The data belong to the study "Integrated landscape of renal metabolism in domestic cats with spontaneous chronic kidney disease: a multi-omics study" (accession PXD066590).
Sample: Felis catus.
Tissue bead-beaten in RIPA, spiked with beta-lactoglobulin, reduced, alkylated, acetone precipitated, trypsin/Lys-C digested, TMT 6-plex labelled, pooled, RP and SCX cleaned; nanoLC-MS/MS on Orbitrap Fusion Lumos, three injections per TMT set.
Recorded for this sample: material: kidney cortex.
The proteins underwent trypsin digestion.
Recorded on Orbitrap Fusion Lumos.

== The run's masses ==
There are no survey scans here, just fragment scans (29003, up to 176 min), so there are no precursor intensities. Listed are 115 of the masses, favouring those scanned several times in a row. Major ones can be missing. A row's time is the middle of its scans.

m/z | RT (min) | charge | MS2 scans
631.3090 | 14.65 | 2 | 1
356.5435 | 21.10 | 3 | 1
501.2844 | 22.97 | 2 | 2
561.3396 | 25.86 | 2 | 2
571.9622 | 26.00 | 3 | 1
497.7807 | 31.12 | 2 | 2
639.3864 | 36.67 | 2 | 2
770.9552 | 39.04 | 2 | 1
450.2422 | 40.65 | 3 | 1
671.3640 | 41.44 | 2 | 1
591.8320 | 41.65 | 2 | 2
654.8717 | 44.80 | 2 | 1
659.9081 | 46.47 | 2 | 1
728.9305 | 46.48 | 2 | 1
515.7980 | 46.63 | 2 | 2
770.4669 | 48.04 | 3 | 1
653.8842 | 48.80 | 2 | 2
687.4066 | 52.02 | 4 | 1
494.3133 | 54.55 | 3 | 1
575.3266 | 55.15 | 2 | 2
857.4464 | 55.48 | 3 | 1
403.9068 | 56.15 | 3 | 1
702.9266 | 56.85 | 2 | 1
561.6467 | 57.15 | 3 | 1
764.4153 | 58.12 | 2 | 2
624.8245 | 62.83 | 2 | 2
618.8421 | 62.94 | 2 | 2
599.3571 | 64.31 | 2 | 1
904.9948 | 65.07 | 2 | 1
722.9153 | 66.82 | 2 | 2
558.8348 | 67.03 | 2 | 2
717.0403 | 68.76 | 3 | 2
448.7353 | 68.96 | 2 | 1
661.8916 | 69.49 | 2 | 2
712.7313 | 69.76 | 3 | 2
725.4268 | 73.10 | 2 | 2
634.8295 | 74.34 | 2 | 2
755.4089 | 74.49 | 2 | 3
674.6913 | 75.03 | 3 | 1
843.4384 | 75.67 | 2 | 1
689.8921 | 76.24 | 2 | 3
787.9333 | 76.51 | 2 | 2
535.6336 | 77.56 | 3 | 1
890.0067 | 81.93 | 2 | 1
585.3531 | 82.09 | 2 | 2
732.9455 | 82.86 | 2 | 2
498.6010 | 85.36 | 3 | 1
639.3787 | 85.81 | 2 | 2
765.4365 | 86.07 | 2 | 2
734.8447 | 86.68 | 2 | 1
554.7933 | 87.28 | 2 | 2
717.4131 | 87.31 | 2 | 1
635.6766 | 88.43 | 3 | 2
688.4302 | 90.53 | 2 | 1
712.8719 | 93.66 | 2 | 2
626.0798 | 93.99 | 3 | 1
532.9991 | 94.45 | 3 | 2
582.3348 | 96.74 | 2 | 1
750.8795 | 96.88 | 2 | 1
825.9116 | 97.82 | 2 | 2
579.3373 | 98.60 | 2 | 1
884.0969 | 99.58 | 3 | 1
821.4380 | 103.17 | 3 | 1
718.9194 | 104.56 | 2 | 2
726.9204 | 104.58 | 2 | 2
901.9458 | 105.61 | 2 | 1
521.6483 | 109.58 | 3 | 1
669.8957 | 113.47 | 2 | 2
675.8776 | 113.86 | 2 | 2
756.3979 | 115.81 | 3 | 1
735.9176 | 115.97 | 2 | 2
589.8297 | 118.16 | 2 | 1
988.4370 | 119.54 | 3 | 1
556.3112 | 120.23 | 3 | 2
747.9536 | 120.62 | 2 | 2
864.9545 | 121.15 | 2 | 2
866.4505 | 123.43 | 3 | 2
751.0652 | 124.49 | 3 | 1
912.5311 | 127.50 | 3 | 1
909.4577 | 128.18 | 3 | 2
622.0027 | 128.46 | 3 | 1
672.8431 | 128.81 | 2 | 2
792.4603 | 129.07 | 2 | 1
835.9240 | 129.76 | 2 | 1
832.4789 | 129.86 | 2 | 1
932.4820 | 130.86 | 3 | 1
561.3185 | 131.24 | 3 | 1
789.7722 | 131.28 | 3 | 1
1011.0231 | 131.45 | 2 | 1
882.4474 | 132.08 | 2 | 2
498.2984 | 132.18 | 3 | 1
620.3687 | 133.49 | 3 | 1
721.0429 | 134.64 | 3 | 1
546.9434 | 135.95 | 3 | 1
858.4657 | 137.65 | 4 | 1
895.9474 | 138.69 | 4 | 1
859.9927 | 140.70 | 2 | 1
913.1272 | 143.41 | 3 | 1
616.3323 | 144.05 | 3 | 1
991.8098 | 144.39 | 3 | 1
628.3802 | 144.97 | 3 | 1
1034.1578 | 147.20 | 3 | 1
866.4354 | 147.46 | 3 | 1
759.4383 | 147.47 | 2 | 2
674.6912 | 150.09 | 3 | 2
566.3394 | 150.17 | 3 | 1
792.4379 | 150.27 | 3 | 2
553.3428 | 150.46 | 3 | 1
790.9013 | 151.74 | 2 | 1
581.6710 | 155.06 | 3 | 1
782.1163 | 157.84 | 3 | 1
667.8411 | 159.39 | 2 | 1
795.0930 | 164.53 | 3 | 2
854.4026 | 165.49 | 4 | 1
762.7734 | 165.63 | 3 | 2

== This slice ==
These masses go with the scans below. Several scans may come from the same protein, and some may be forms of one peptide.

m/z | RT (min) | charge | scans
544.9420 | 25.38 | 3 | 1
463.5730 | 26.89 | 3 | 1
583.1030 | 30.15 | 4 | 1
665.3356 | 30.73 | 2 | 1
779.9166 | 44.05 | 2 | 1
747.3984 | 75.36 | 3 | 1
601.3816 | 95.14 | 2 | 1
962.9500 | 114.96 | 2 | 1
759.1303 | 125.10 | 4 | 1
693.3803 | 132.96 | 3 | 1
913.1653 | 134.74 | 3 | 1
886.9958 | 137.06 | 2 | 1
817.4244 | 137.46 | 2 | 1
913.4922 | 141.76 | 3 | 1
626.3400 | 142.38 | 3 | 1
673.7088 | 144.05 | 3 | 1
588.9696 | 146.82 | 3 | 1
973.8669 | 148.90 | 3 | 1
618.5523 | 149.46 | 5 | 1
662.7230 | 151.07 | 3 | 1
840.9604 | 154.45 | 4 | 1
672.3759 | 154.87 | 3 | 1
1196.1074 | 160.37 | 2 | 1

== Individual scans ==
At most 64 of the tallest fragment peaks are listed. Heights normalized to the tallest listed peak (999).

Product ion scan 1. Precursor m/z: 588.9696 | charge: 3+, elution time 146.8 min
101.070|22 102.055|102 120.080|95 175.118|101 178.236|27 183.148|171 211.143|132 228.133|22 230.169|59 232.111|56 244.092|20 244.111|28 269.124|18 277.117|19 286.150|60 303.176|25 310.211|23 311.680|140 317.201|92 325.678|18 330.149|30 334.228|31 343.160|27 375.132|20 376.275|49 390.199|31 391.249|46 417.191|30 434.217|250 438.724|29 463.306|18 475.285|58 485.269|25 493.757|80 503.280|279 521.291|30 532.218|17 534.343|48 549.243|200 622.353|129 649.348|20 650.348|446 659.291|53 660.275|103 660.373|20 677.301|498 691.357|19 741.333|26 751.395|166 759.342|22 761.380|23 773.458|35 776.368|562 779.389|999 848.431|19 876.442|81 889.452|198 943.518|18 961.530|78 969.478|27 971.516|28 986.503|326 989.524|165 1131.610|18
Ions assigned:
| m/z | ion |
|---|---|
| 101.070 | Imm-Q |
| 102.055 | Imm-E |
| 120.080 | Imm-F |
| 175.118 | y1 |
| 183.148 | internal PL-CO |
| 211.143 | internal PL |
| 228.133 | internal VQ |
| 230.169 | cleaved tag |
| 244.092 | internal QD |
| 277.117 | internal FE |
| 286.150 | y2-NH3 |
| 303.176 | y2 |
| 310.211 | internal PLV |
| 317.201 | b1 |
| 330.149 | y5-H2O++ |
| 343.160 | internal VQD |
| 375.132 | internal QDM |
| 417.191 | y3-NH3 |
| 434.217 | y3 |
| 475.285 | a2 |
| 485.269 | b2-H2O |
| 493.757 | y8++ |
| 503.280 | b2 |
| 532.218 | y4-NH3 |
| 549.243 | y4 |
| 622.353 | a3 |
| 650.348 | b3 |
| 659.291 | y5-H2O |
| 660.275 | y5-NH3 |
| 677.301 | y5 |
| 751.395 | a4 |
| 759.342 | y6-NH3 |
| 761.380 | b4-H2O |
| 776.368 | y6 |
| 779.389 | b4 |
| 876.442 | b5 |
| 889.452 | y7 |
| 961.530 | a6 |
| 969.478 | y8-NH3 |
| 971.516 | b6-H2O |
| 986.503 | y8 |
| 989.524 | b6 |
Call: (+229.16)-SWFEPLVQDMQR 0.99

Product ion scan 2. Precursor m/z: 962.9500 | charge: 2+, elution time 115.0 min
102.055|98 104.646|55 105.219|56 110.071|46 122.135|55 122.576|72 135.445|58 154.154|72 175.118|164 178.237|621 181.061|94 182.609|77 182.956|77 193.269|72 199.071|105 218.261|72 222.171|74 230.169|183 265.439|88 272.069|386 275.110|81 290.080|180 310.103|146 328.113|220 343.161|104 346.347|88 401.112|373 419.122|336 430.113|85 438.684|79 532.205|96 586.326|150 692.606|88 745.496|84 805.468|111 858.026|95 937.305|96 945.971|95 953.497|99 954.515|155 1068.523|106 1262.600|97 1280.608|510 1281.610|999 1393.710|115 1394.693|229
Ions assigned: no ion series assigned
Call: unidentified

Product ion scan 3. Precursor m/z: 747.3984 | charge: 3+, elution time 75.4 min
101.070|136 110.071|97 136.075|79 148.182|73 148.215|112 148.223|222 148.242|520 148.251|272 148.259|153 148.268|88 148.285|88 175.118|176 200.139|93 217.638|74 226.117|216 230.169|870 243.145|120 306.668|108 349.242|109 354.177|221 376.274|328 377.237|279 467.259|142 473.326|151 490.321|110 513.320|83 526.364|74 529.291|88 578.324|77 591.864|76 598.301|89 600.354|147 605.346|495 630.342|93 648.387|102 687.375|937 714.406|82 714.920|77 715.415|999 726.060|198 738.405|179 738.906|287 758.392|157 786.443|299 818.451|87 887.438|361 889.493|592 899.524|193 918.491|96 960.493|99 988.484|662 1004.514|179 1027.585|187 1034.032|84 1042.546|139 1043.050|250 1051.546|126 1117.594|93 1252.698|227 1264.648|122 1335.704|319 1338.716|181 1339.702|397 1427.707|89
Ions assigned:
| m/z | ion |
|---|---|
| 101.070 | Imm-Q |
| 175.118 | y1 |
| 230.169 | cleaved tag |
| 243.145 | y5-H2O++ |
| 354.177 | internal PQQ |
| 467.259 | internal PQQL |
| 529.291 | b3 |
| 578.324 | y11++ |
| 630.342 | b4 |
| 687.375 | y7 |
| 758.392 | b5 |
| 786.443 | y8 |
| 887.438 | b6 |
| 899.524 | y9 |
| 960.493 | a7 |
| 988.484 | b7 |
| 1027.585 | y10 |
| 1252.698 | y12 |
Call: (+229.16)-ANNTQETPQQLVPSVASAR 0.99

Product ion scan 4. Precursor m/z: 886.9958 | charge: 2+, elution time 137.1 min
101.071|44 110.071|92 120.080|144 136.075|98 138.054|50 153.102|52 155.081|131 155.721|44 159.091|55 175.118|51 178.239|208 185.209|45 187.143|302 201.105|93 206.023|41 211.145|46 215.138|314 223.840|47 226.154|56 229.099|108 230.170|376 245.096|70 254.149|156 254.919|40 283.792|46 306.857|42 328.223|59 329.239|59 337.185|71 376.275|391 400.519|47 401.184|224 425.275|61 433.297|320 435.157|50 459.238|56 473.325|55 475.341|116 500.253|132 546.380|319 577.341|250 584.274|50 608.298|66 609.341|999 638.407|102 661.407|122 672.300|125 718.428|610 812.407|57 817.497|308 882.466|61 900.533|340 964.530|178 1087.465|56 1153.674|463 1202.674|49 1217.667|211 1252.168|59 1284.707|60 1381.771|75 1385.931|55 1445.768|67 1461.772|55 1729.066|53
Ions assigned:
| m/z | ion |
|---|---|
| 155.081 | internal PG |
| 187.143 | a2 |
| 201.105 | internal PM-CO |
| 211.145 | internal LP |
| 215.138 | b2 |
| 229.099 | internal PM |
| 230.170 | cleaved tag |
| 254.149 | internal PGV |
| 328.223 | b3 |
| 376.275 | y1 |
| 401.184 | internal PGVM(+15.99) |
| 425.275 | b4 |
| 433.297 | y2 |
| 500.253 | internal PGVM(+15.99)V |
| 546.380 | y3 |
| 577.341 | y10-CH4SO++ |
| 609.341 | y10++ |
| 661.407 | y4 |
| 718.428 | y5 |
| 817.497 | y6 |
| 900.533 | y7-CH4SO |
| 964.530 | y7 |
| 1153.674 | y10-CH4SO |
| 1217.667 | y10 |
| 1381.771 | y12-CH4SO |
| 1445.768 | y12 |
Call: TLLPMPGVM(+15.99)VGDIGK(+229.16) 0.99

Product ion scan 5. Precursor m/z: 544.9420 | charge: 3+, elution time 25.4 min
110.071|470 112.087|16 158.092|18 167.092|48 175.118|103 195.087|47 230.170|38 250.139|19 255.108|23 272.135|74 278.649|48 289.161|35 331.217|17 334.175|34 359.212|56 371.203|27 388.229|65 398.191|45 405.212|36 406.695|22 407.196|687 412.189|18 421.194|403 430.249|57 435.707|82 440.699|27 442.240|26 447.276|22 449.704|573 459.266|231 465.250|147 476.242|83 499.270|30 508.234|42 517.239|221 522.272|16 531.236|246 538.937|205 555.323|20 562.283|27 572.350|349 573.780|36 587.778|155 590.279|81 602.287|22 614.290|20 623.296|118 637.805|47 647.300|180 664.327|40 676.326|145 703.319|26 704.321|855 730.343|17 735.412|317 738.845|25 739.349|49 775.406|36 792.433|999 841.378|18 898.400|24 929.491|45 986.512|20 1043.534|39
Ions assigned:
| m/z | ion |
|---|---|
| 110.071 | Imm-H |
| 112.087 | Imm-R-NH3 |
| 158.092 | y1-NH3 |
| 167.092 | internal GH-CO |
| 175.118 | y1 |
| 195.087 | internal GH |
| 230.170 | cleaved tag |
| 272.135 | y2-NH3 |
| 289.161 | y2 |
| 331.217 | a1 |
| 334.175 | internal GYL |
| 359.212 | b1 |
| 371.203 | y3-NH3 |
| 388.229 | y3 |
| 405.212 | internal GYLA |
| 412.189 | b6-H2O++ |
| 421.194 | b6++ |
| 430.249 | b2 |
| 440.699 | b7-H2O++ |
| 442.240 | y4-NH3 |
| 449.704 | b7++ |
| 459.266 | y4 |
| 465.250 | y8++ |
| 522.272 | y10++ |
| 531.236 | b8++ |
| 538.937 | parent-H2O+++ |
| 555.323 | y5-NH3 |
| 562.283 | a3 |
| 572.350 | y5 |
| 587.778 | b9++ |
| 590.279 | b3 |
| 602.287 | y11++ |
| 614.290 | b10-H2O++ |
| 623.296 | b10++ |
| 637.805 | y12++ |
| 647.300 | b4 |
| 676.326 | a5 |
| 704.321 | b5 |
| 735.412 | y6 |
| 775.406 | y7-NH3 |
| 792.433 | y7 |
| 841.378 | b6 |
| 898.400 | b7 |
| 929.491 | y8 |
| 986.512 | y9 |
| 1043.534 | y10 |
Call: (+229.16)-EAC(+57.02)GGHGYLAVNR 0.99

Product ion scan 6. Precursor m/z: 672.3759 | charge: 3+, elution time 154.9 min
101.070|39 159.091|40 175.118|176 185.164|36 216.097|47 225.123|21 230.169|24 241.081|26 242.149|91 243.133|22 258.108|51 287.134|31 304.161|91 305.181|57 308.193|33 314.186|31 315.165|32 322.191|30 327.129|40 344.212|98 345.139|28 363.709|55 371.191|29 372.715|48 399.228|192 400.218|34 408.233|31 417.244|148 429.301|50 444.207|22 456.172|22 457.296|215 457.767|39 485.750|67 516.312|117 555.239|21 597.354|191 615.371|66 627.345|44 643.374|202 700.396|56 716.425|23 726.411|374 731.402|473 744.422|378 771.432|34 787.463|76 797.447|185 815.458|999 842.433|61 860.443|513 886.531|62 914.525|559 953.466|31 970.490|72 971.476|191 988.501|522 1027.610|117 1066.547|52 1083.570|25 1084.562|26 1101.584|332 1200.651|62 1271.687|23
Ions assigned:
| m/z | ion |
|---|---|
| 101.070 | Imm-Q |
| 159.091 | Imm-W |
| 175.118 | y1 |
| 216.097 | internal SQ |
| 225.123 | internal LE-H2O |
| 230.169 | cleaved tag |
| 242.149 | internal LQ |
| 243.133 | internal LE |
| 258.108 | internal QE |
| 287.134 | y2-NH3 |
| 304.161 | y2 |
| 315.165 | internal SQV |
| 327.129 | internal QES-H2O |
| 344.212 | b1 |
| 345.139 | internal QES |
| 371.191 | internal LQE |
| 400.218 | y3-NH3 |
| 417.244 | y3 |
| 429.301 | a2 |
| 444.207 | internal ESQV |
| 457.296 | b2 |
| 485.750 | y8-H2O++ |
| 516.312 | y4 |
| 627.345 | y5-NH3 |
| 643.374 | b3 |
| 716.425 | a4 |
| 726.411 | b4-H2O |
| 731.402 | y6 |
| 744.422 | b4 |
| 787.463 | a5 |
| 797.447 | b5-H2O |
| 815.458 | b5 |
| 842.433 | y7-H2O |
| 860.443 | y7 |
| 886.531 | a6 |
| 914.525 | b6 |
| 970.490 | y8-H2O |
| 971.476 | y8-NH3 |
| 988.501 | y8 |
| 1027.610 | b7 |
| 1083.570 | y9-H2O |
| 1084.562 | y9-NH3 |
| 1101.584 | y9 |
| 1200.651 | y10 |
| 1271.687 | y11 |
Call: (+229.16)-NLWTAVLQESQVLER 0.99

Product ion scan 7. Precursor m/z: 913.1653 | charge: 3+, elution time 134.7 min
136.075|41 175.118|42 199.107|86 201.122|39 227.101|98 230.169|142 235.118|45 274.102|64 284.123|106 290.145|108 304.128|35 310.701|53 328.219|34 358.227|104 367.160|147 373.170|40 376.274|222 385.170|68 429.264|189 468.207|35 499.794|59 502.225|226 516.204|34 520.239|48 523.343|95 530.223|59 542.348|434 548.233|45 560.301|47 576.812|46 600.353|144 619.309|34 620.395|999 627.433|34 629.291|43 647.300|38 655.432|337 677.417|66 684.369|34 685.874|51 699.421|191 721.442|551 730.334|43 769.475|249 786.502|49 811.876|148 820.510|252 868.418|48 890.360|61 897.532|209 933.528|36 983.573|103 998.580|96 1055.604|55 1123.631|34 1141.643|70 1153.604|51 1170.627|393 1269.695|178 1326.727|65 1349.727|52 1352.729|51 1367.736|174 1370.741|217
Ions assigned:
| m/z | ion |
|---|---|
| 136.075 | Imm-Y |
| 199.107 | internal TP |
| 201.122 | internal VT |
| 227.101 | internal PE |
| 230.169 | cleaved tag |
| 274.102 | internal TGD |
| 284.123 | internal PEG |
| 310.701 | y3++ |
| 358.227 | b1 |
| 373.170 | internal TGDV |
| 376.274 | y1 |
| 385.170 | internal TPEG |
| 429.264 | b2 |
| 523.343 | y2 |
| 542.348 | b3 |
| 548.233 | internal PEGTY |
| 620.395 | y3 |
| 627.433 | a4 |
| 647.300 | internal PEGTYV |
| 655.432 | b4 |
| 684.369 | y10++ |
| 721.442 | y4 |
| 769.475 | b5 |
| 820.510 | y5 |
| 897.532 | b6 |
| 983.573 | y6 |
| 998.580 | b7 |
| 1055.604 | b8 |
| 1123.631 | y8-H2O |
| 1141.643 | y8 |
| 1153.604 | b9-NH3 |
| 1170.627 | b9 |
| 1269.695 | b10 |
| 1349.727 | y10-H2O |
| 1352.729 | b11-H2O |
| 1367.736 | y10 |
| 1370.741 | b11 |
Call: (+229.16)-QALLNQTGDVTPEGTYVTPFK(+229.16) 0.99
Probably co-isolated: (+229.16)-LQEVPHEGPMC(+57.02)DLLWSDPDDR (3+, m/z 913.43): y1 175.118, y2 290.145, y4 502.225, b3 600.353, b4 699.421, y7 890.360, b6 933.528

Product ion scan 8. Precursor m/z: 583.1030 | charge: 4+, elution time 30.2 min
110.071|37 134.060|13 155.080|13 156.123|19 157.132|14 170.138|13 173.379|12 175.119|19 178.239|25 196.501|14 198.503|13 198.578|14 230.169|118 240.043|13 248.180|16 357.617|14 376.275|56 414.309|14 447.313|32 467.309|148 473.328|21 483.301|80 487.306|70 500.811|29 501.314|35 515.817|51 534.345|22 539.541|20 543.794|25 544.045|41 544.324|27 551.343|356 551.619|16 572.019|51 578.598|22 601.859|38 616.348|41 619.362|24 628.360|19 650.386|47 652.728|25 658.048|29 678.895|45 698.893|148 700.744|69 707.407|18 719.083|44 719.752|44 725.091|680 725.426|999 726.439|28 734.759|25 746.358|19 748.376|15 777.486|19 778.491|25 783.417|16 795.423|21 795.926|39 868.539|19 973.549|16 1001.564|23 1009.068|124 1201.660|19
Ions assigned:
| m/z | ion |
|---|---|
| 230.169 | cleaved tag |
| 376.275 | y1 |
| 447.313 | y2 |
| 467.309 | y4++ |
| 487.306 | b3 |
| 515.817 | b6++ |
| 544.324 | y6-H2O++ |
| 572.019 | y10+++ |
| 578.598 | parent-H2O++++ |
| 601.859 | y7++ |
| 616.348 | b4 |
| 628.360 | b12+++ |
| 650.386 | y8++ |
| 652.728 | y12+++ |
| 678.895 | y9++ |
| 698.893 | b10++ |
Call: (+229.16)-GSLEK(+229.16)GPPGDK(+229.16)EAK(+229.16) 0.99

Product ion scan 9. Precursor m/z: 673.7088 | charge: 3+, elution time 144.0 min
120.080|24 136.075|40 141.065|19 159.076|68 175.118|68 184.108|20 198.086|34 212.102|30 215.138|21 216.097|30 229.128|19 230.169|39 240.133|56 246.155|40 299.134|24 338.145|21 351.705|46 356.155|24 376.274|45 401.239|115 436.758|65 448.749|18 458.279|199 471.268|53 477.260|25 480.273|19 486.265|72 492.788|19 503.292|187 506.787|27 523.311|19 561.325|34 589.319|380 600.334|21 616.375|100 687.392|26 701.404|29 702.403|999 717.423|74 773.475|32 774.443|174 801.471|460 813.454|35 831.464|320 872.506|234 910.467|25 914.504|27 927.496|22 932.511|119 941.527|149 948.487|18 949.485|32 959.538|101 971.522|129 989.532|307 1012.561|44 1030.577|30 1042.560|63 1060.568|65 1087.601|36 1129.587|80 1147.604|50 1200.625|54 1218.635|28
Ions assigned:
| m/z | ion |
|---|---|
| 141.065 | internal AS-H2O |
| 159.076 | internal AS |
| 175.118 | y1 |
| 198.086 | internal SAG-H2O |
| 215.138 | internal TI |
| 216.097 | internal SAG |
| 229.128 | y2-NH3 |
| 230.169 | cleaved tag |
| 246.155 | y2 |
| 458.279 | b2 |
| 486.265 | y5-NH3 |
| 503.292 | y5 |
| 561.325 | a3 |
| 589.319 | b3 |
| 616.375 | y6 |
| 702.403 | b4 |
| 717.423 | y7 |
| 773.475 | a5 |
| 774.443 | y8 |
| 801.471 | b5 |
| 813.454 | y9-H2O |
| 831.464 | y9 |
| 872.506 | b6 |
| 914.504 | y10-H2O |
| 932.511 | y10 |
| 941.527 | b7-H2O |
| 959.538 | b7 |
| 971.522 | y11-H2O |
| 989.532 | y11 |
| 1012.561 | b8-H2O |
| 1030.577 | b8 |
| 1042.560 | y12-H2O |
| 1060.568 | y12 |
| 1087.601 | b9 |
| 1129.587 | y13-H2O |
| 1147.604 | y13 |
| 1200.625 | y14-H2O |
| 1218.635 | y14 |
Call: (+229.16)-LDMLVASAGTGGTITGVAR 0.99

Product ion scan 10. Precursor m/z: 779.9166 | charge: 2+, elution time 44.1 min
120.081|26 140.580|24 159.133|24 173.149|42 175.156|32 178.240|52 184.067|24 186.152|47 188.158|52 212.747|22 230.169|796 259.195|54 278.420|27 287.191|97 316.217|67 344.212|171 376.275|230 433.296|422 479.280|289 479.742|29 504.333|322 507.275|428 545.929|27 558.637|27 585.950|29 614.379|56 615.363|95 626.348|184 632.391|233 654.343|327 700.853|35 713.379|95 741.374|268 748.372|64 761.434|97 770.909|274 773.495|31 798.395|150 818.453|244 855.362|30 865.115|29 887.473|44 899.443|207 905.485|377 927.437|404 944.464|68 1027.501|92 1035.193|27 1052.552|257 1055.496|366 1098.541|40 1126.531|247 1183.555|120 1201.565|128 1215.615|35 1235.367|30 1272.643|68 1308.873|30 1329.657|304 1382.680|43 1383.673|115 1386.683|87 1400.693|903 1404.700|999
Ions assigned:
| m/z | ion |
|---|---|
| 120.081 | Imm-F |
| 230.169 | cleaved tag |
| 259.195 | a1 |
| 287.191 | b1 |
| 316.217 | a2 |
| 344.212 | b2 |
| 376.275 | y1 |
| 433.296 | y2 |
| 479.280 | a3 |
| 504.333 | y3 |
| 507.275 | b3 |
| 614.379 | y4-H2O |
| 615.363 | y4-NH3 |
| 626.348 | a4 |
| 632.391 | y4 |
| 654.343 | b4 |
| 713.379 | a5 |
| 741.374 | b5 |
| 761.434 | y5 |
| 770.909 | parent-H2O++ |
| 798.395 | b6 |
| 818.453 | y6 |
| 887.473 | y7-H2O |
| 899.443 | a7 |
| 905.485 | y7 |
| 927.437 | b7 |
| 1027.501 | a8 |
| 1052.552 | y8 |
| 1055.496 | b8 |
| 1098.541 | a9 |
| 1126.531 | b9 |
| 1183.555 | b10 |
| 1215.615 | y9 |
| 1272.643 | y10 |
Call: (+229.16)-GGYFSGEQAGK(+229.16) 0.99

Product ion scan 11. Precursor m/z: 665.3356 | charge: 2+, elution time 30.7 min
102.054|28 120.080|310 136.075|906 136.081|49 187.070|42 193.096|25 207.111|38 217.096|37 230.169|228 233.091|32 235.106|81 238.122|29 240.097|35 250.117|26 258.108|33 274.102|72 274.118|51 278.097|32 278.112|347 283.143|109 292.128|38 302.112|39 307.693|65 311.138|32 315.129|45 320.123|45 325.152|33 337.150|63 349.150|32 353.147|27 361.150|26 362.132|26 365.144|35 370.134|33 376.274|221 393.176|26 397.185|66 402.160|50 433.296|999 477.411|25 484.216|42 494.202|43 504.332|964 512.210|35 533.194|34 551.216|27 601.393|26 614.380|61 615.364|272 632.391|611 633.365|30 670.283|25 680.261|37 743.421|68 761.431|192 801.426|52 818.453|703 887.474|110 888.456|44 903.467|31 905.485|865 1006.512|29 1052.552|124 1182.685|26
Relative to scan 10, the neutral mass is about 229.16 Da lighter. Shared peaks include that scan's y1, y2, y3, y4, y5, y6, y7 and y8. Moved by the same mass: that scan's b3 to 278.112, b5 to 512.210.
Ions assigned:
| m/z | ion |
|---|---|
| 102.054 | Imm-E |
| 120.080 | Imm-F |
| 136.075 | Imm-Y |
| 187.070 | internal GE |
| 207.111 | internal FS-CO |
| 217.096 | internal FS-H2O |
| 230.169 | cleaved tag |
| 235.106 | internal FS |
| 240.097 | internal EQ-H2O |
| 250.117 | a3 |
| 258.108 | internal EQ |
| 274.102 | internal SGE |
| 274.118 | internal FSG-H2O |
| 278.112 | b3 |
| 283.143 | internal YF-CO |
| 292.128 | internal FSG |
| 311.138 | internal YF |
| 315.129 | internal GEQ |
| 376.274 | y1 |
| 402.160 | internal SGEQ |
| 433.296 | y2 |
| 484.216 | a5 |
| 494.202 | b5-H2O |
| 504.332 | y3 |
| 512.210 | b5 |
| 614.380 | y4-H2O |
| 615.364 | y4-NH3 |
| 632.391 | y4 |
| 680.261 | b7-H2O |
| 743.421 | y5-H2O |
| 761.431 | y5 |
| 801.426 | y6-NH3 |
| 818.453 | y6 |
| 887.474 | y7-H2O |
| 888.456 | y7-NH3 |
| 905.485 | y7 |
| 1052.552 | y8 |
Call: GGYFSGEQAGK(+229.16) 0.99

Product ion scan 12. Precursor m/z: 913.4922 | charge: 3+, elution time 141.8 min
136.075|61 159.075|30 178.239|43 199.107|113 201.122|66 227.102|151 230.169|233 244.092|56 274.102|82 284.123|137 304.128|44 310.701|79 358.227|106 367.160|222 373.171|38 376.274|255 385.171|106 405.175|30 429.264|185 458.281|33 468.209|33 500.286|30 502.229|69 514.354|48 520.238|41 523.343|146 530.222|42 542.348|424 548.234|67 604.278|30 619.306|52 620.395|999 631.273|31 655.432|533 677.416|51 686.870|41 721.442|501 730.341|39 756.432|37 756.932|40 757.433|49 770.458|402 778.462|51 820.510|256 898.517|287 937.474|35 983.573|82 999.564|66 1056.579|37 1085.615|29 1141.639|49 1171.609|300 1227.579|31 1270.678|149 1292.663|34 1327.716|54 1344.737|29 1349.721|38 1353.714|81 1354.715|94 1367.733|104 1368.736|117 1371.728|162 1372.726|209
Compared with scan 7, the neutral mass is about 0.98 Da heavier. Shared peaks include scan 7's y2, y3, y3++, y4, y5, y6, y8 and y10. Moved by the same mass: scan 7's b5 to 770.458, b6 to 898.517, b7 to 999.564, b8 to 1056.579, b9 to 1171.609.
Ions assigned:
| m/z | ion |
|---|---|
| 136.075 | Imm-Y |
| 159.075 | internal TG |
| 199.107 | internal TP |
| 201.122 | internal VT |
| 227.102 | internal PE |
| 230.169 | cleaved tag |
| 244.092 | internal N(+0.98)Q |
| 274.102 | internal TGD |
| 284.123 | internal PEG |
| 310.701 | y3++ |
| 358.227 | b1 |
| 373.171 | internal TGDV |
| 376.274 | y1 |
| 385.171 | internal TPEG |
| 429.264 | b2 |
| 514.354 | a3 |
| 523.343 | y2 |
| 542.348 | b3 |
| 548.234 | internal PEGTY |
| 620.395 | y3 |
| 655.432 | b4 |
| 721.442 | y4 |
| 770.458 | b5 |
| 820.510 | y5 |
| 898.517 | b6 |
| 983.573 | y6 |
| 999.564 | b7 |
| 1056.579 | b8 |
| 1141.639 | y8 |
| 1171.609 | b9 |
| 1270.678 | b10 |
| 1349.721 | y10-H2O |
| 1353.714 | b11-H2O |
| 1354.715 | b11-H2O iso1 |
| 1367.733 | y10 |
| 1368.736 | y10 iso1 |
| 1371.728 | b11 |
| 1372.726 | b11 iso1 |
Call: (+229.16)-QALLN(+0.98)QTGDVTPEGTYVTPFK(+229.16) 0.99

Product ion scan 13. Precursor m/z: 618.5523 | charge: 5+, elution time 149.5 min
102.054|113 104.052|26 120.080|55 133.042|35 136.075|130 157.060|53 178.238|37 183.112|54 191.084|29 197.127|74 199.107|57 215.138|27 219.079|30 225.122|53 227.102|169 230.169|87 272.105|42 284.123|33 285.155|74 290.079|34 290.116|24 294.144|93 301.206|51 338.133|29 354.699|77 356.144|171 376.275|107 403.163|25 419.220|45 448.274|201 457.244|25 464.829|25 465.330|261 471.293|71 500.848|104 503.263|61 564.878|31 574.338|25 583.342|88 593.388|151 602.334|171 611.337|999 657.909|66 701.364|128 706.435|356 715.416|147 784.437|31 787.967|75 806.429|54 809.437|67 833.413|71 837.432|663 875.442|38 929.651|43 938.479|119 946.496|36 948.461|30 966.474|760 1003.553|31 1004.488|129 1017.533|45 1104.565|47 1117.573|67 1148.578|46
Ions assigned:
| m/z | ion |
|---|---|
| 102.054 | Imm-E |
| 133.042 | Imm-C(cam) |
| 136.075 | Imm-Y |
| 230.169 | cleaved tag |
| 284.123 | internal PEG |
| 285.155 | internal ING |
| 376.275 | y1 |
| 403.163 | internal LC(+57.02)E |
| 465.330 | y4++ |
| 471.293 | y9+++ |
| 500.848 | y5++ |
| 503.263 | b3 |
| 564.878 | y6++ |
| 574.338 | a4 |
| 593.388 | y7++ |
| 602.334 | b4 |
| 657.909 | y8++ |
| 706.435 | y9++ |
| 715.416 | b5 |
| 787.967 | y10++ |
| 875.442 | b6 |
| 929.651 | y4 |
| 1004.488 | b7 |
| 1117.573 | b8 |
Call: (+229.16)-DGTVLC(+57.02)ELINGLYPEGQAPVK(+229.16)K(+229.16) 0.99

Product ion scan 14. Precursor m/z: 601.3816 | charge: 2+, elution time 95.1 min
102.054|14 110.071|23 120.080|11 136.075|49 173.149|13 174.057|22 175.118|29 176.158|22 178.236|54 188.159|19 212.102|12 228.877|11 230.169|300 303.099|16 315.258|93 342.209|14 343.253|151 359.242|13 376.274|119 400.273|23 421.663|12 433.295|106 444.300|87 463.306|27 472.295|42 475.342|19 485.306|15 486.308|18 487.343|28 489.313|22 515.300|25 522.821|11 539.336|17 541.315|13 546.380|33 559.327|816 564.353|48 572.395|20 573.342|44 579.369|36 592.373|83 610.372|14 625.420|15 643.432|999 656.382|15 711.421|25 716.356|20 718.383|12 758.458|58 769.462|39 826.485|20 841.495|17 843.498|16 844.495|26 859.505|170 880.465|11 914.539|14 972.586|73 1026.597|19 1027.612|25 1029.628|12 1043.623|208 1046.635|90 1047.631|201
Ions assigned:
| m/z | ion |
|---|---|
| 230.169 | cleaved tag |
| 315.258 | a1 |
| 343.253 | b1 |
| 376.274 | y1 |
| 433.295 | y2 |
| 444.300 | b2 |
| 541.315 | b3-H2O |
| 546.380 | y3 |
| 559.327 | b3 |
| 592.373 | parent-H2O++ |
| 625.420 | y4-H2O |
| 643.432 | y4 |
| 656.382 | b4 |
| 758.458 | y5 |
| 769.462 | b5 |
| 826.485 | b6 |
| 841.495 | y6-H2O |
| 859.505 | y6 |
Call: (+229.16)-LTDPLGK(+229.16) 0.99

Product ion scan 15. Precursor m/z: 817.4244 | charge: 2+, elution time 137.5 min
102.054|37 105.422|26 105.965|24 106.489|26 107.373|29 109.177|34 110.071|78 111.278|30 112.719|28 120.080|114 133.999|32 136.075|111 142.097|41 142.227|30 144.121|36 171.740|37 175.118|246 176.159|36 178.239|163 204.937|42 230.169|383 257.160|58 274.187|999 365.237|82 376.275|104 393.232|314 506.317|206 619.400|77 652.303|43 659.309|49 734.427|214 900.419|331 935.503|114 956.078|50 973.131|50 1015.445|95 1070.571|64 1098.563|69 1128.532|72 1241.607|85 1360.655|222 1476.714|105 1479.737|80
Ions assigned:
| m/z | ion |
|---|---|
| 120.080 | Imm-F |
| 136.075 | Imm-Y |
| 175.118 | y1 |
| 230.169 | cleaved tag |
| 257.160 | y2-NH3 |
| 274.187 | y2 |
| 365.237 | a1 |
| 393.232 | b1 |
| 506.317 | b2 |
| 619.400 | b3 |
| 734.427 | b4 |
| 900.419 | y8 |
| 935.503 | b7 |
| 1015.445 | y9 |
| 1070.571 | a8 |
| 1098.563 | b8 |
| 1128.532 | y10 |
| 1241.607 | y11 |
| 1360.655 | b10 |
Call: (+229.16)-YILDGSGYFDVR 0.99

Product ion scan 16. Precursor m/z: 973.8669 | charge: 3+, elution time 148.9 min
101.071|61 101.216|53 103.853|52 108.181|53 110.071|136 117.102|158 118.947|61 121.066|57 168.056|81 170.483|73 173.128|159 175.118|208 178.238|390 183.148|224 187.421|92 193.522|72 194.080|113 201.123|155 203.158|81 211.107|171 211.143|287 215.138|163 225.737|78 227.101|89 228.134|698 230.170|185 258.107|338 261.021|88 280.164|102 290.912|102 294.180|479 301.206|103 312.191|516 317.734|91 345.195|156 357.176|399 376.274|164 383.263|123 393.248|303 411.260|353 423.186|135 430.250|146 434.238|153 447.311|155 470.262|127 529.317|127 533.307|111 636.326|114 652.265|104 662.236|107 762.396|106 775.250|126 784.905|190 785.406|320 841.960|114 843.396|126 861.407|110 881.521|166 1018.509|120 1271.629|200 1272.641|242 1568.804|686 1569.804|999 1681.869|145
Ions assigned:
| m/z | ion |
|---|---|
| 101.071 | Imm-Q |
| 110.071 | Imm-H |
| 175.118 | y1 |
| 211.107 | b2-NH3 |
| 228.134 | b2 |
| 294.180 | internal PLT-H2O |
| 312.191 | internal PLT |
| 357.176 | b3 |
| 411.260 | internal PLTV |
| 470.262 | b4 |
| 636.326 | y10++ |
| 784.905 | y13++ |
| 785.406 | y13++ iso1 |
| 881.521 | y7 |
| 1271.629 | y10 |
| 1272.641 | y10 iso1 |
| 1568.804 | y13 |
| 1569.804 | y13 iso1 |
| 1681.869 | y14 |
Call: VQELSLSAPLTVLPTVTC(+57.02)EHTIEILR 0.90

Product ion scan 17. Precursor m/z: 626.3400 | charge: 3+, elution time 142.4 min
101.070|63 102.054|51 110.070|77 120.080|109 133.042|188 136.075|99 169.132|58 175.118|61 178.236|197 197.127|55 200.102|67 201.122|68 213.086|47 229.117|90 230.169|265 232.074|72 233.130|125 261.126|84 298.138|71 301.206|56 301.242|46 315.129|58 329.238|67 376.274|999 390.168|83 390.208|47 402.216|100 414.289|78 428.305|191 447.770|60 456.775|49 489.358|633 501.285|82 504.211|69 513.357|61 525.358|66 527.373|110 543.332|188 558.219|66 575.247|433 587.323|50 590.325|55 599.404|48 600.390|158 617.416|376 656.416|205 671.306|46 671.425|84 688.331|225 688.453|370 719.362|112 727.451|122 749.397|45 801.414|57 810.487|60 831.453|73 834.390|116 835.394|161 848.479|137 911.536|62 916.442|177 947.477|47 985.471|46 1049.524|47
Ions assigned:
| m/z | ion |
|---|---|
| 101.070 | Imm-Q |
| 102.054 | Imm-E |
| 133.042 | Imm-C(cam) |
| 197.127 | b2-CH4SO |
| 200.102 | internal AQ |
| 201.122 | internal LD-CO |
| 229.117 | internal LD |
| 230.169 | cleaved tag |
| 232.074 | internal C(+57.02)A |
| 233.130 | a2 |
| 261.126 | b2 |
| 315.129 | internal ENA |
| 376.274 | y1 |
| 390.168 | b3 |
| 489.358 | y2 |
| 504.211 | b4 |
| 558.219 | b5-NH3 |
| 575.247 | b5 |
| 599.404 | y3-H2O |
| 600.390 | y3-NH3 |
| 617.416 | y3 |
| 671.306 | b6-NH3 |
| 671.425 | y4-NH3 |
| 688.331 | b6 |
| 688.453 | y4 |
| 801.414 | b7 |
| 831.453 | y5-NH3 |
| 848.479 | y5 |
| 916.442 | b8 |
Call: M(+15.99)IENAILDLC(+57.02)AQLK(+229.16) 0.99

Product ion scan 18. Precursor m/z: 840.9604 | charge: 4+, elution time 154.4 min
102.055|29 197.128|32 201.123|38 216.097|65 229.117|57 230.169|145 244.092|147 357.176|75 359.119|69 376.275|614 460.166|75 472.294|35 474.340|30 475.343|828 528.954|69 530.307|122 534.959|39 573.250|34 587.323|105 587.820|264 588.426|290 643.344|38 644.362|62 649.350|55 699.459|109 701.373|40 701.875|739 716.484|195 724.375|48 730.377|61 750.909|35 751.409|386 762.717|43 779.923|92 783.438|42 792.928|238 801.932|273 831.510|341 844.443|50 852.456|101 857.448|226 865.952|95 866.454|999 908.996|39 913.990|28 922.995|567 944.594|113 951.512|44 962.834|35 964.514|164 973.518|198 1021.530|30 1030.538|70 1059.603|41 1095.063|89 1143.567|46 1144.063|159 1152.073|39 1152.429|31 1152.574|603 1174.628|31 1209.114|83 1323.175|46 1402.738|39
Ions assigned:
| m/z | ion |
|---|---|
| 102.055 | Imm-E |
| 201.123 | internal VT |
| 216.097 | internal TN |
| 229.117 | internal DL |
| 230.169 | cleaved tag |
| 244.092 | internal NE |
| 357.176 | internal LDQ |
| 359.119 | internal NED |
| 376.275 | y1 |
| 460.166 | internal TNED |
| 472.294 | b2 |
| 475.343 | y2 |
| 530.307 | b5++ |
| 587.323 | b3 |
| 587.820 | b6++ |
| 588.426 | y3 |
| 644.362 | b7++ |
| 699.459 | y4-NH3 |
| 701.875 | b8++ |
| 716.484 | y4 |
| 751.409 | b9++ |
| 792.928 | b10-H2O++ |
| 801.932 | b10++ |
| 831.510 | y5 |
| 857.448 | b11-H2O++ |
| 866.454 | b11++ |
| 913.990 | b12-H2O++ |
| 922.995 | b12++ |
| 964.514 | b13-H2O++ |
| 973.518 | b13++ |
| 1021.530 | b14-H2O++ |
| 1030.538 | b14++ |
| 1059.603 | b5 |
| 1095.063 | b15++ |
| 1143.567 | b16-H2O++ |
| 1144.063 | b16-NH3++ |
| 1152.574 | b16++ |
| 1174.628 | b6 |
| 1209.114 | b17++ |
| 1323.175 | b19++ |
| 1402.738 | b8 |
Call: (+229.16)-LEDK(+229.16)DDLDVTELTNEDLLDQLVK(+229.16) 0.99

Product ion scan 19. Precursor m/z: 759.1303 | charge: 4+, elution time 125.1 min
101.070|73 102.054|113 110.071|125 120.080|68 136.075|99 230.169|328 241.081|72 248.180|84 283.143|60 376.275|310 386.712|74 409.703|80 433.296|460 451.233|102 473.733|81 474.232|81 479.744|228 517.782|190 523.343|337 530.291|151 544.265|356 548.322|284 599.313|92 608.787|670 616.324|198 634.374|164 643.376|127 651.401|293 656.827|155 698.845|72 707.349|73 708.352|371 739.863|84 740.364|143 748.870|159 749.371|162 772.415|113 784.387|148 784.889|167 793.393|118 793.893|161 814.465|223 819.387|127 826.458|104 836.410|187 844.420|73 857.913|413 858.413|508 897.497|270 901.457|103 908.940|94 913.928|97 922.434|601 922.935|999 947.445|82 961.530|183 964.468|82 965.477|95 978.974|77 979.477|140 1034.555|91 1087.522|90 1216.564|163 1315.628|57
Ions assigned:
| m/z | ion |
|---|---|
| 101.070 | Imm-Q |
| 102.054 | Imm-E |
| 110.071 | Imm-H |
| 136.075 | Imm-Y |
| 230.169 | cleaved tag |
| 376.275 | y1 |
| 409.703 | y5-H2O++ |
| 433.296 | y2 |
| 473.733 | y6-H2O++ |
| 474.232 | y6-H2O++ iso1 |
| 517.782 | b8++ |
| 548.322 | y3 |
| 599.313 | b9++ |
| 616.324 | b4 |
| 656.827 | b10++ |
| 707.349 | b11++ |
| 708.352 | y4 |
| 748.870 | b12-H2O++ |
| 749.371 | b12-H2O++ iso1 |
| 784.387 | b13-H2O++ |
| 784.889 | b13-H2O++ iso1 |
| 793.393 | b13++ |
| 793.893 | b13++ iso1 |
| 819.387 | y5-NH3 |
| 826.458 | b6 |
| 836.410 | y5 |
| 857.913 | b14++ |
| 858.413 | b14++ iso1 |
| 897.497 | b7 |
| 913.928 | b15-NH3++ |
| 922.434 | b15++ |
| 922.935 | b15++ iso1 |
| 947.445 | y6-NH3 |
| 964.468 | y6 |
| 965.477 | y6 iso1 |
| 978.974 | b16++ |
| 979.477 | b16++ iso1 |
| 1034.555 | b8 |
Call: (+229.16)-NASNPLAHYDTTAEEILQQC(+57.02)DGK(+229.16) 0.99

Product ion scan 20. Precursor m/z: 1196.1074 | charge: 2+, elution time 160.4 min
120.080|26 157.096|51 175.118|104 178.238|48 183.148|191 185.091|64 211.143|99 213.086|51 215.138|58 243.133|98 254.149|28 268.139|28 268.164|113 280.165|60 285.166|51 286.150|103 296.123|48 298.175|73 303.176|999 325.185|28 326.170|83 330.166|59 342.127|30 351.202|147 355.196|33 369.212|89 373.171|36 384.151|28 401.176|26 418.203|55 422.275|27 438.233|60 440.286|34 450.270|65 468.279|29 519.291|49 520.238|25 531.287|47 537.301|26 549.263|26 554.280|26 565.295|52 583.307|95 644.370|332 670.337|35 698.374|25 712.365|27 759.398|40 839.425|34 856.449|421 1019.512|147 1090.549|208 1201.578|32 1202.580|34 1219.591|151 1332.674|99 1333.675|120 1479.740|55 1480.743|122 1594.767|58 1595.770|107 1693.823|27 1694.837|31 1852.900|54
Ions assigned:
| m/z | ion |
|---|---|
| 120.080 | Imm-F |
| 157.096 | internal SP-CO |
| 175.118 | y1 |
| 183.148 | internal PL-CO |
| 185.091 | internal SP |
| 211.143 | internal PL |
| 213.086 | internal PD |
| 215.138 | a2 |
| 243.133 | b2 |
| 268.164 | internal PLG |
| 280.165 | internal SPL-H2O |
| 285.166 | y2-H2O |
| 286.150 | y2-NH3 |
| 298.175 | internal SPL |
| 303.176 | y2 |
| 326.170 | internal PDI |
| 330.166 | b3 |
| 355.196 | internal SPLG |
| 369.212 | internal PLGT |
| 373.171 | internal GTVD |
| 401.176 | y3-NH3 |
| 418.203 | y3 |
| 468.279 | internal PLGTV |
| 531.287 | y4 |
| 554.280 | internal PDILD |
| 583.307 | internal PLGTVD |
| 644.370 | y5 |
| 698.374 | b7 |
| 759.398 | y6 |
| 839.425 | y7-NH3 |
| 856.449 | y7 |
| 1019.512 | y8 |
| 1090.549 | y9 |
| 1201.578 | y10-H2O |
| 1202.580 | y10-H2O iso1 |
| 1219.591 | y10 |
| 1332.674 | y11 |
| 1333.675 | y11 iso1 |
| 1479.740 | y12 |
| 1594.767 | y13 |
| 1595.770 | y13 iso1 |
| 1693.823 | y14 |
| 1694.837 | y14 iso1 |
Call: LESPLGTVDFLEAYPDILDQR 0.99

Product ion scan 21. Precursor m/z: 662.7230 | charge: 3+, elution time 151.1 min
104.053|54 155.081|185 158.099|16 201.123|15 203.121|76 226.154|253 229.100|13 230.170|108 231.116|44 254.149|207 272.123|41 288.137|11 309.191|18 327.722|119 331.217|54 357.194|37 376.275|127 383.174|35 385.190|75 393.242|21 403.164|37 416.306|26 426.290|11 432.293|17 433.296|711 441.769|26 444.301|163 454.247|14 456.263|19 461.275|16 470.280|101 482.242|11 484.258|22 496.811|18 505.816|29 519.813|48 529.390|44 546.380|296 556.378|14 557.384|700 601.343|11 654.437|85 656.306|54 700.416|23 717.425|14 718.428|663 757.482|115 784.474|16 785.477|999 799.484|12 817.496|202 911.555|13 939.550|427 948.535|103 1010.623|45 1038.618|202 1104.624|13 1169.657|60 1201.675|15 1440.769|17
Relative to scan 4, this peptide measures about 213.17 Da heavier. Shared peaks include that scan's y1, y2, y3, y5 and y6.
Ions assigned:
| m/z | ion |
|---|---|
| 104.053 | Imm-M |
| 155.081 | internal PG |
| 203.121 | internal VM-CO |
| 229.100 | internal PM |
| 230.170 | cleaved tag |
| 231.116 | internal VM |
| 254.149 | internal PGV |
| 272.123 | internal VGD |
| 288.137 | internal GVM |
| 331.217 | b1 |
| 376.275 | y1 |
| 383.174 | internal PMPG |
| 385.190 | internal MPGV |
| 403.164 | internal MVGD |
| 416.306 | a2 |
| 426.290 | b2-H2O |
| 433.296 | y2 |
| 444.301 | b2 |
| 482.242 | internal PMPGV |
| 484.258 | internal PGVMV |
| 529.390 | a3 |
| 546.380 | y3 |
| 557.384 | b3 |
| 601.343 | y10++ |
| 654.437 | b4 |
| 700.416 | y5-H2O |
| 718.428 | y5 |
| 757.482 | a5 |
| 785.477 | b5 |
| 799.484 | y6-H2O |
| 817.496 | y6 |
| 911.555 | a7 |
| 939.550 | b7 |
| 948.535 | y7 |
| 1010.623 | a8 |
| 1038.618 | b8 |
| 1104.624 | y9 |
| 1169.657 | b9 |
| 1201.675 | y10 |
| 1440.769 | b12 |
Call: (+229.16)-TLLPMPGVMVGDIGK(+229.16) 0.99

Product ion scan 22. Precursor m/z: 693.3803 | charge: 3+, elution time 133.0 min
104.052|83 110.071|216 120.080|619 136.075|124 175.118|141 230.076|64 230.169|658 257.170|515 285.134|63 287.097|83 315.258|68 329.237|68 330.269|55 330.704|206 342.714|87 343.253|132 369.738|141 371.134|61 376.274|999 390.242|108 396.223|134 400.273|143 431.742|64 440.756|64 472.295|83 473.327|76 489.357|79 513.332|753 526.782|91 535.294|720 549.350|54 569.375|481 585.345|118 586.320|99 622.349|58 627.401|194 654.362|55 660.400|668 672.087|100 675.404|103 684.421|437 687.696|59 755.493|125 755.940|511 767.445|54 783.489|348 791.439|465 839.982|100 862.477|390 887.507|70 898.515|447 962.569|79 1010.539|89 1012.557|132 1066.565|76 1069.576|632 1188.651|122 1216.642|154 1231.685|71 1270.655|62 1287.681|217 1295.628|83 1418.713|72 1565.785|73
Ions assigned:
| m/z | ion |
|---|---|
| 104.052 | Imm-M |
| 110.071 | Imm-H |
| 120.080 | Imm-F |
| 230.076 | internal DN |
| 230.169 | cleaved tag |
| 257.170 | y2++ |
| 285.134 | internal FH |
| 287.097 | internal DNG |
| 315.258 | a1 |
| 330.704 | y3++ |
| 343.253 | b1 |
| 376.274 | y1 |
| 396.223 | y4++ |
| 400.273 | b2 |
| 431.742 | y5++ |
| 513.332 | y2 |
| 627.401 | b4 |
| 660.400 | y3 |
| 684.421 | b5 |
| 687.696 | parent-NH3+++ |
| 755.493 | a6 |
| 783.489 | b6 |
| 791.439 | y4 |
| 862.477 | y5 |
| 898.515 | b7 |
| 1012.557 | b8 |
| 1066.565 | y7 |
| 1069.576 | b9 |
| 1188.651 | a10 |
| 1216.642 | b10 |
| 1270.655 | b11-NH3 |
| 1287.681 | b11 |
| 1295.628 | y9 |
| 1418.713 | b12 |
| 1565.785 | b13 |
Call: (+229.16)-LGLNGVDNGFAMFHK(+229.16) 0.99

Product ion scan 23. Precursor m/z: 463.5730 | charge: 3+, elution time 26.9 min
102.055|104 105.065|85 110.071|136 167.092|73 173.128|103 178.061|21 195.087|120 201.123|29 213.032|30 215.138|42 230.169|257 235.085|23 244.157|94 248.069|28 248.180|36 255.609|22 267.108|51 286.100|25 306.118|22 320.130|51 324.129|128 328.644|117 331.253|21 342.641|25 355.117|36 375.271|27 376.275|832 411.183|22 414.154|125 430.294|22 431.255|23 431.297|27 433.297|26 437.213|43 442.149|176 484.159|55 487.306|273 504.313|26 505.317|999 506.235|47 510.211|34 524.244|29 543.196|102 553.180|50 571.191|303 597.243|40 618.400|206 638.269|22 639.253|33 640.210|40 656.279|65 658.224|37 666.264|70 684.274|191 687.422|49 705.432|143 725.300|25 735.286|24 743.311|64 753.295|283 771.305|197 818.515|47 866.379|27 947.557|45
Ions assigned:
| m/z | ion |
|---|---|
| 102.055 | Imm-E |
| 110.071 | Imm-H |
| 167.092 | internal GH-CO |
| 173.128 | internal LS-CO |
| 195.087 | internal GH |
| 201.123 | internal LS |
| 230.169 | cleaved tag |
| 244.157 | y2-H2O++ |
| 248.069 | b2 |
| 267.108 | internal HE |
| 286.100 | b5++ |
| 306.118 | internal GHE-H2O |
| 324.129 | internal GHE |
| 342.641 | b6++ |
| 355.117 | internal C(+57.02)GH |
| 376.275 | y1 |
| 414.154 | a4 |
| 437.213 | internal GHEL |
| 442.149 | b4 |
| 484.159 | internal C(+57.02)GHE |
| 487.306 | y2-H2O |
| 505.317 | y2 |
| 543.196 | a5 |
| 553.180 | b5-H2O |
| 571.191 | b5 |
| 618.400 | y3 |
| 656.279 | a6 |
| 666.264 | b6-H2O |
| 684.274 | b6 |
| 687.422 | y4-H2O |
| 705.432 | y4 |
| 743.311 | a7 |
| 753.295 | b7-H2O |
| 771.305 | b7 |
| 818.515 | y5 |
| 866.379 | b8-H2O |
| 947.557 | y6 |
Call: SC(+57.02)GHELSLEK(+229.16) 0.99

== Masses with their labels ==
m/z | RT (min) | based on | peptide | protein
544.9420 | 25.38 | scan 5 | (+229.16)-EAC(+57.02)GGHGYLAVNR | ACOX3
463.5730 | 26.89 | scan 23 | SC(+57.02)GHELSLEK(+229.16) | ACOX3
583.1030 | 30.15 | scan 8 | (+229.16)-GSLEK(+229.16)GPPGDK(+229.16)EAK(+229.16) | CBS
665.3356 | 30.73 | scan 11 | GGYFSGEQAGK(+229.16) | ACOX3
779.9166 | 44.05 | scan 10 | (+229.16)-GGYFSGEQAGK(+229.16) | ACOX3
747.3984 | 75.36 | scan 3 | (+229.16)-ANNTQETPQQLVPSVASAR | PDLIM5
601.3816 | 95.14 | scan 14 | (+229.16)-LTDPLGK(+229.16) | CBS
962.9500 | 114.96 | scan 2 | no label | -
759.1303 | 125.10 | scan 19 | (+229.16)-NASNPLAHYDTTAEEILQQC(+57.02)DGK(+229.16) | CBS
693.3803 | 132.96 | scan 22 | (+229.16)-LGLNGVDNGFAMFHK(+229.16) | ACOX3
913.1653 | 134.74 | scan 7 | (+229.16)-QALLNQTGDVTPEGTYVTPFK(+229.16) | ACOX3
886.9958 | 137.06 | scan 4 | TLLPMPGVM(+15.99)VGDIGK(+229.16) | ACOX3
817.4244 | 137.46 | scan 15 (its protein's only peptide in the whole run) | (+229.16)-YILDGSGYFDVR | ADI1 (rests on one peptide)
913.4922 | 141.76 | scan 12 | (+229.16)-QALLN(+0.98)QTGDVTPEGTYVTPFK(+229.16) | ACOX3
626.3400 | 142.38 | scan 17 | M(+15.99)IENAILDLC(+57.02)AQLK(+229.16) | ACOX3
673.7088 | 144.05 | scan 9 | (+229.16)-LDMLVASAGTGGTITGVAR | CBS
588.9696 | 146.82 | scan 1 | (+229.16)-SWFEPLVQDMQR | NOP53
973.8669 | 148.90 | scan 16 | VQELSLSAPLTVLPTVTC(+57.02)EHTIEILR | CBS
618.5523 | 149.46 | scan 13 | (+229.16)-DGTVLC(+57.02)ELINGLYPEGQAPVK(+229.16)K(+229.16) | TAGLN2
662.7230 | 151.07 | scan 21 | (+229.16)-TLLPMPGVMVGDIGK(+229.16) | ACOX3
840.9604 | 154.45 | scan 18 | (+229.16)-LEDK(+229.16)DDLDVTELTNEDLLDQLVK(+229.16) | TMPO
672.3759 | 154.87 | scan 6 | (+229.16)-NLWTAVLQESQVLER | ACOX3
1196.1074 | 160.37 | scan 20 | LESPLGTVDFLEAYPDILDQR | ACOX3

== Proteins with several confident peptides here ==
- Scans 4, 5, 6, 7, 10, 11, 12, 17, 20, 21, 22 and 23: 9 peptides of Acyl-coenzyme A oxidase (ACOX3, A0ABI7Z2U2). These scans cover residues 64-73, 235-249, 251-265, 271-291, 424-436, 479-499, 610-634 and 665-679 of its 700 residues.
- Scans 8, 9, 14, 16 and 19: 5 peptides of Cystathionine beta-synthase (CBS, A0ABI7ZK01). These scans cover residues 265-278, 464-505, 653-678 and 731-737 of its 830 residues.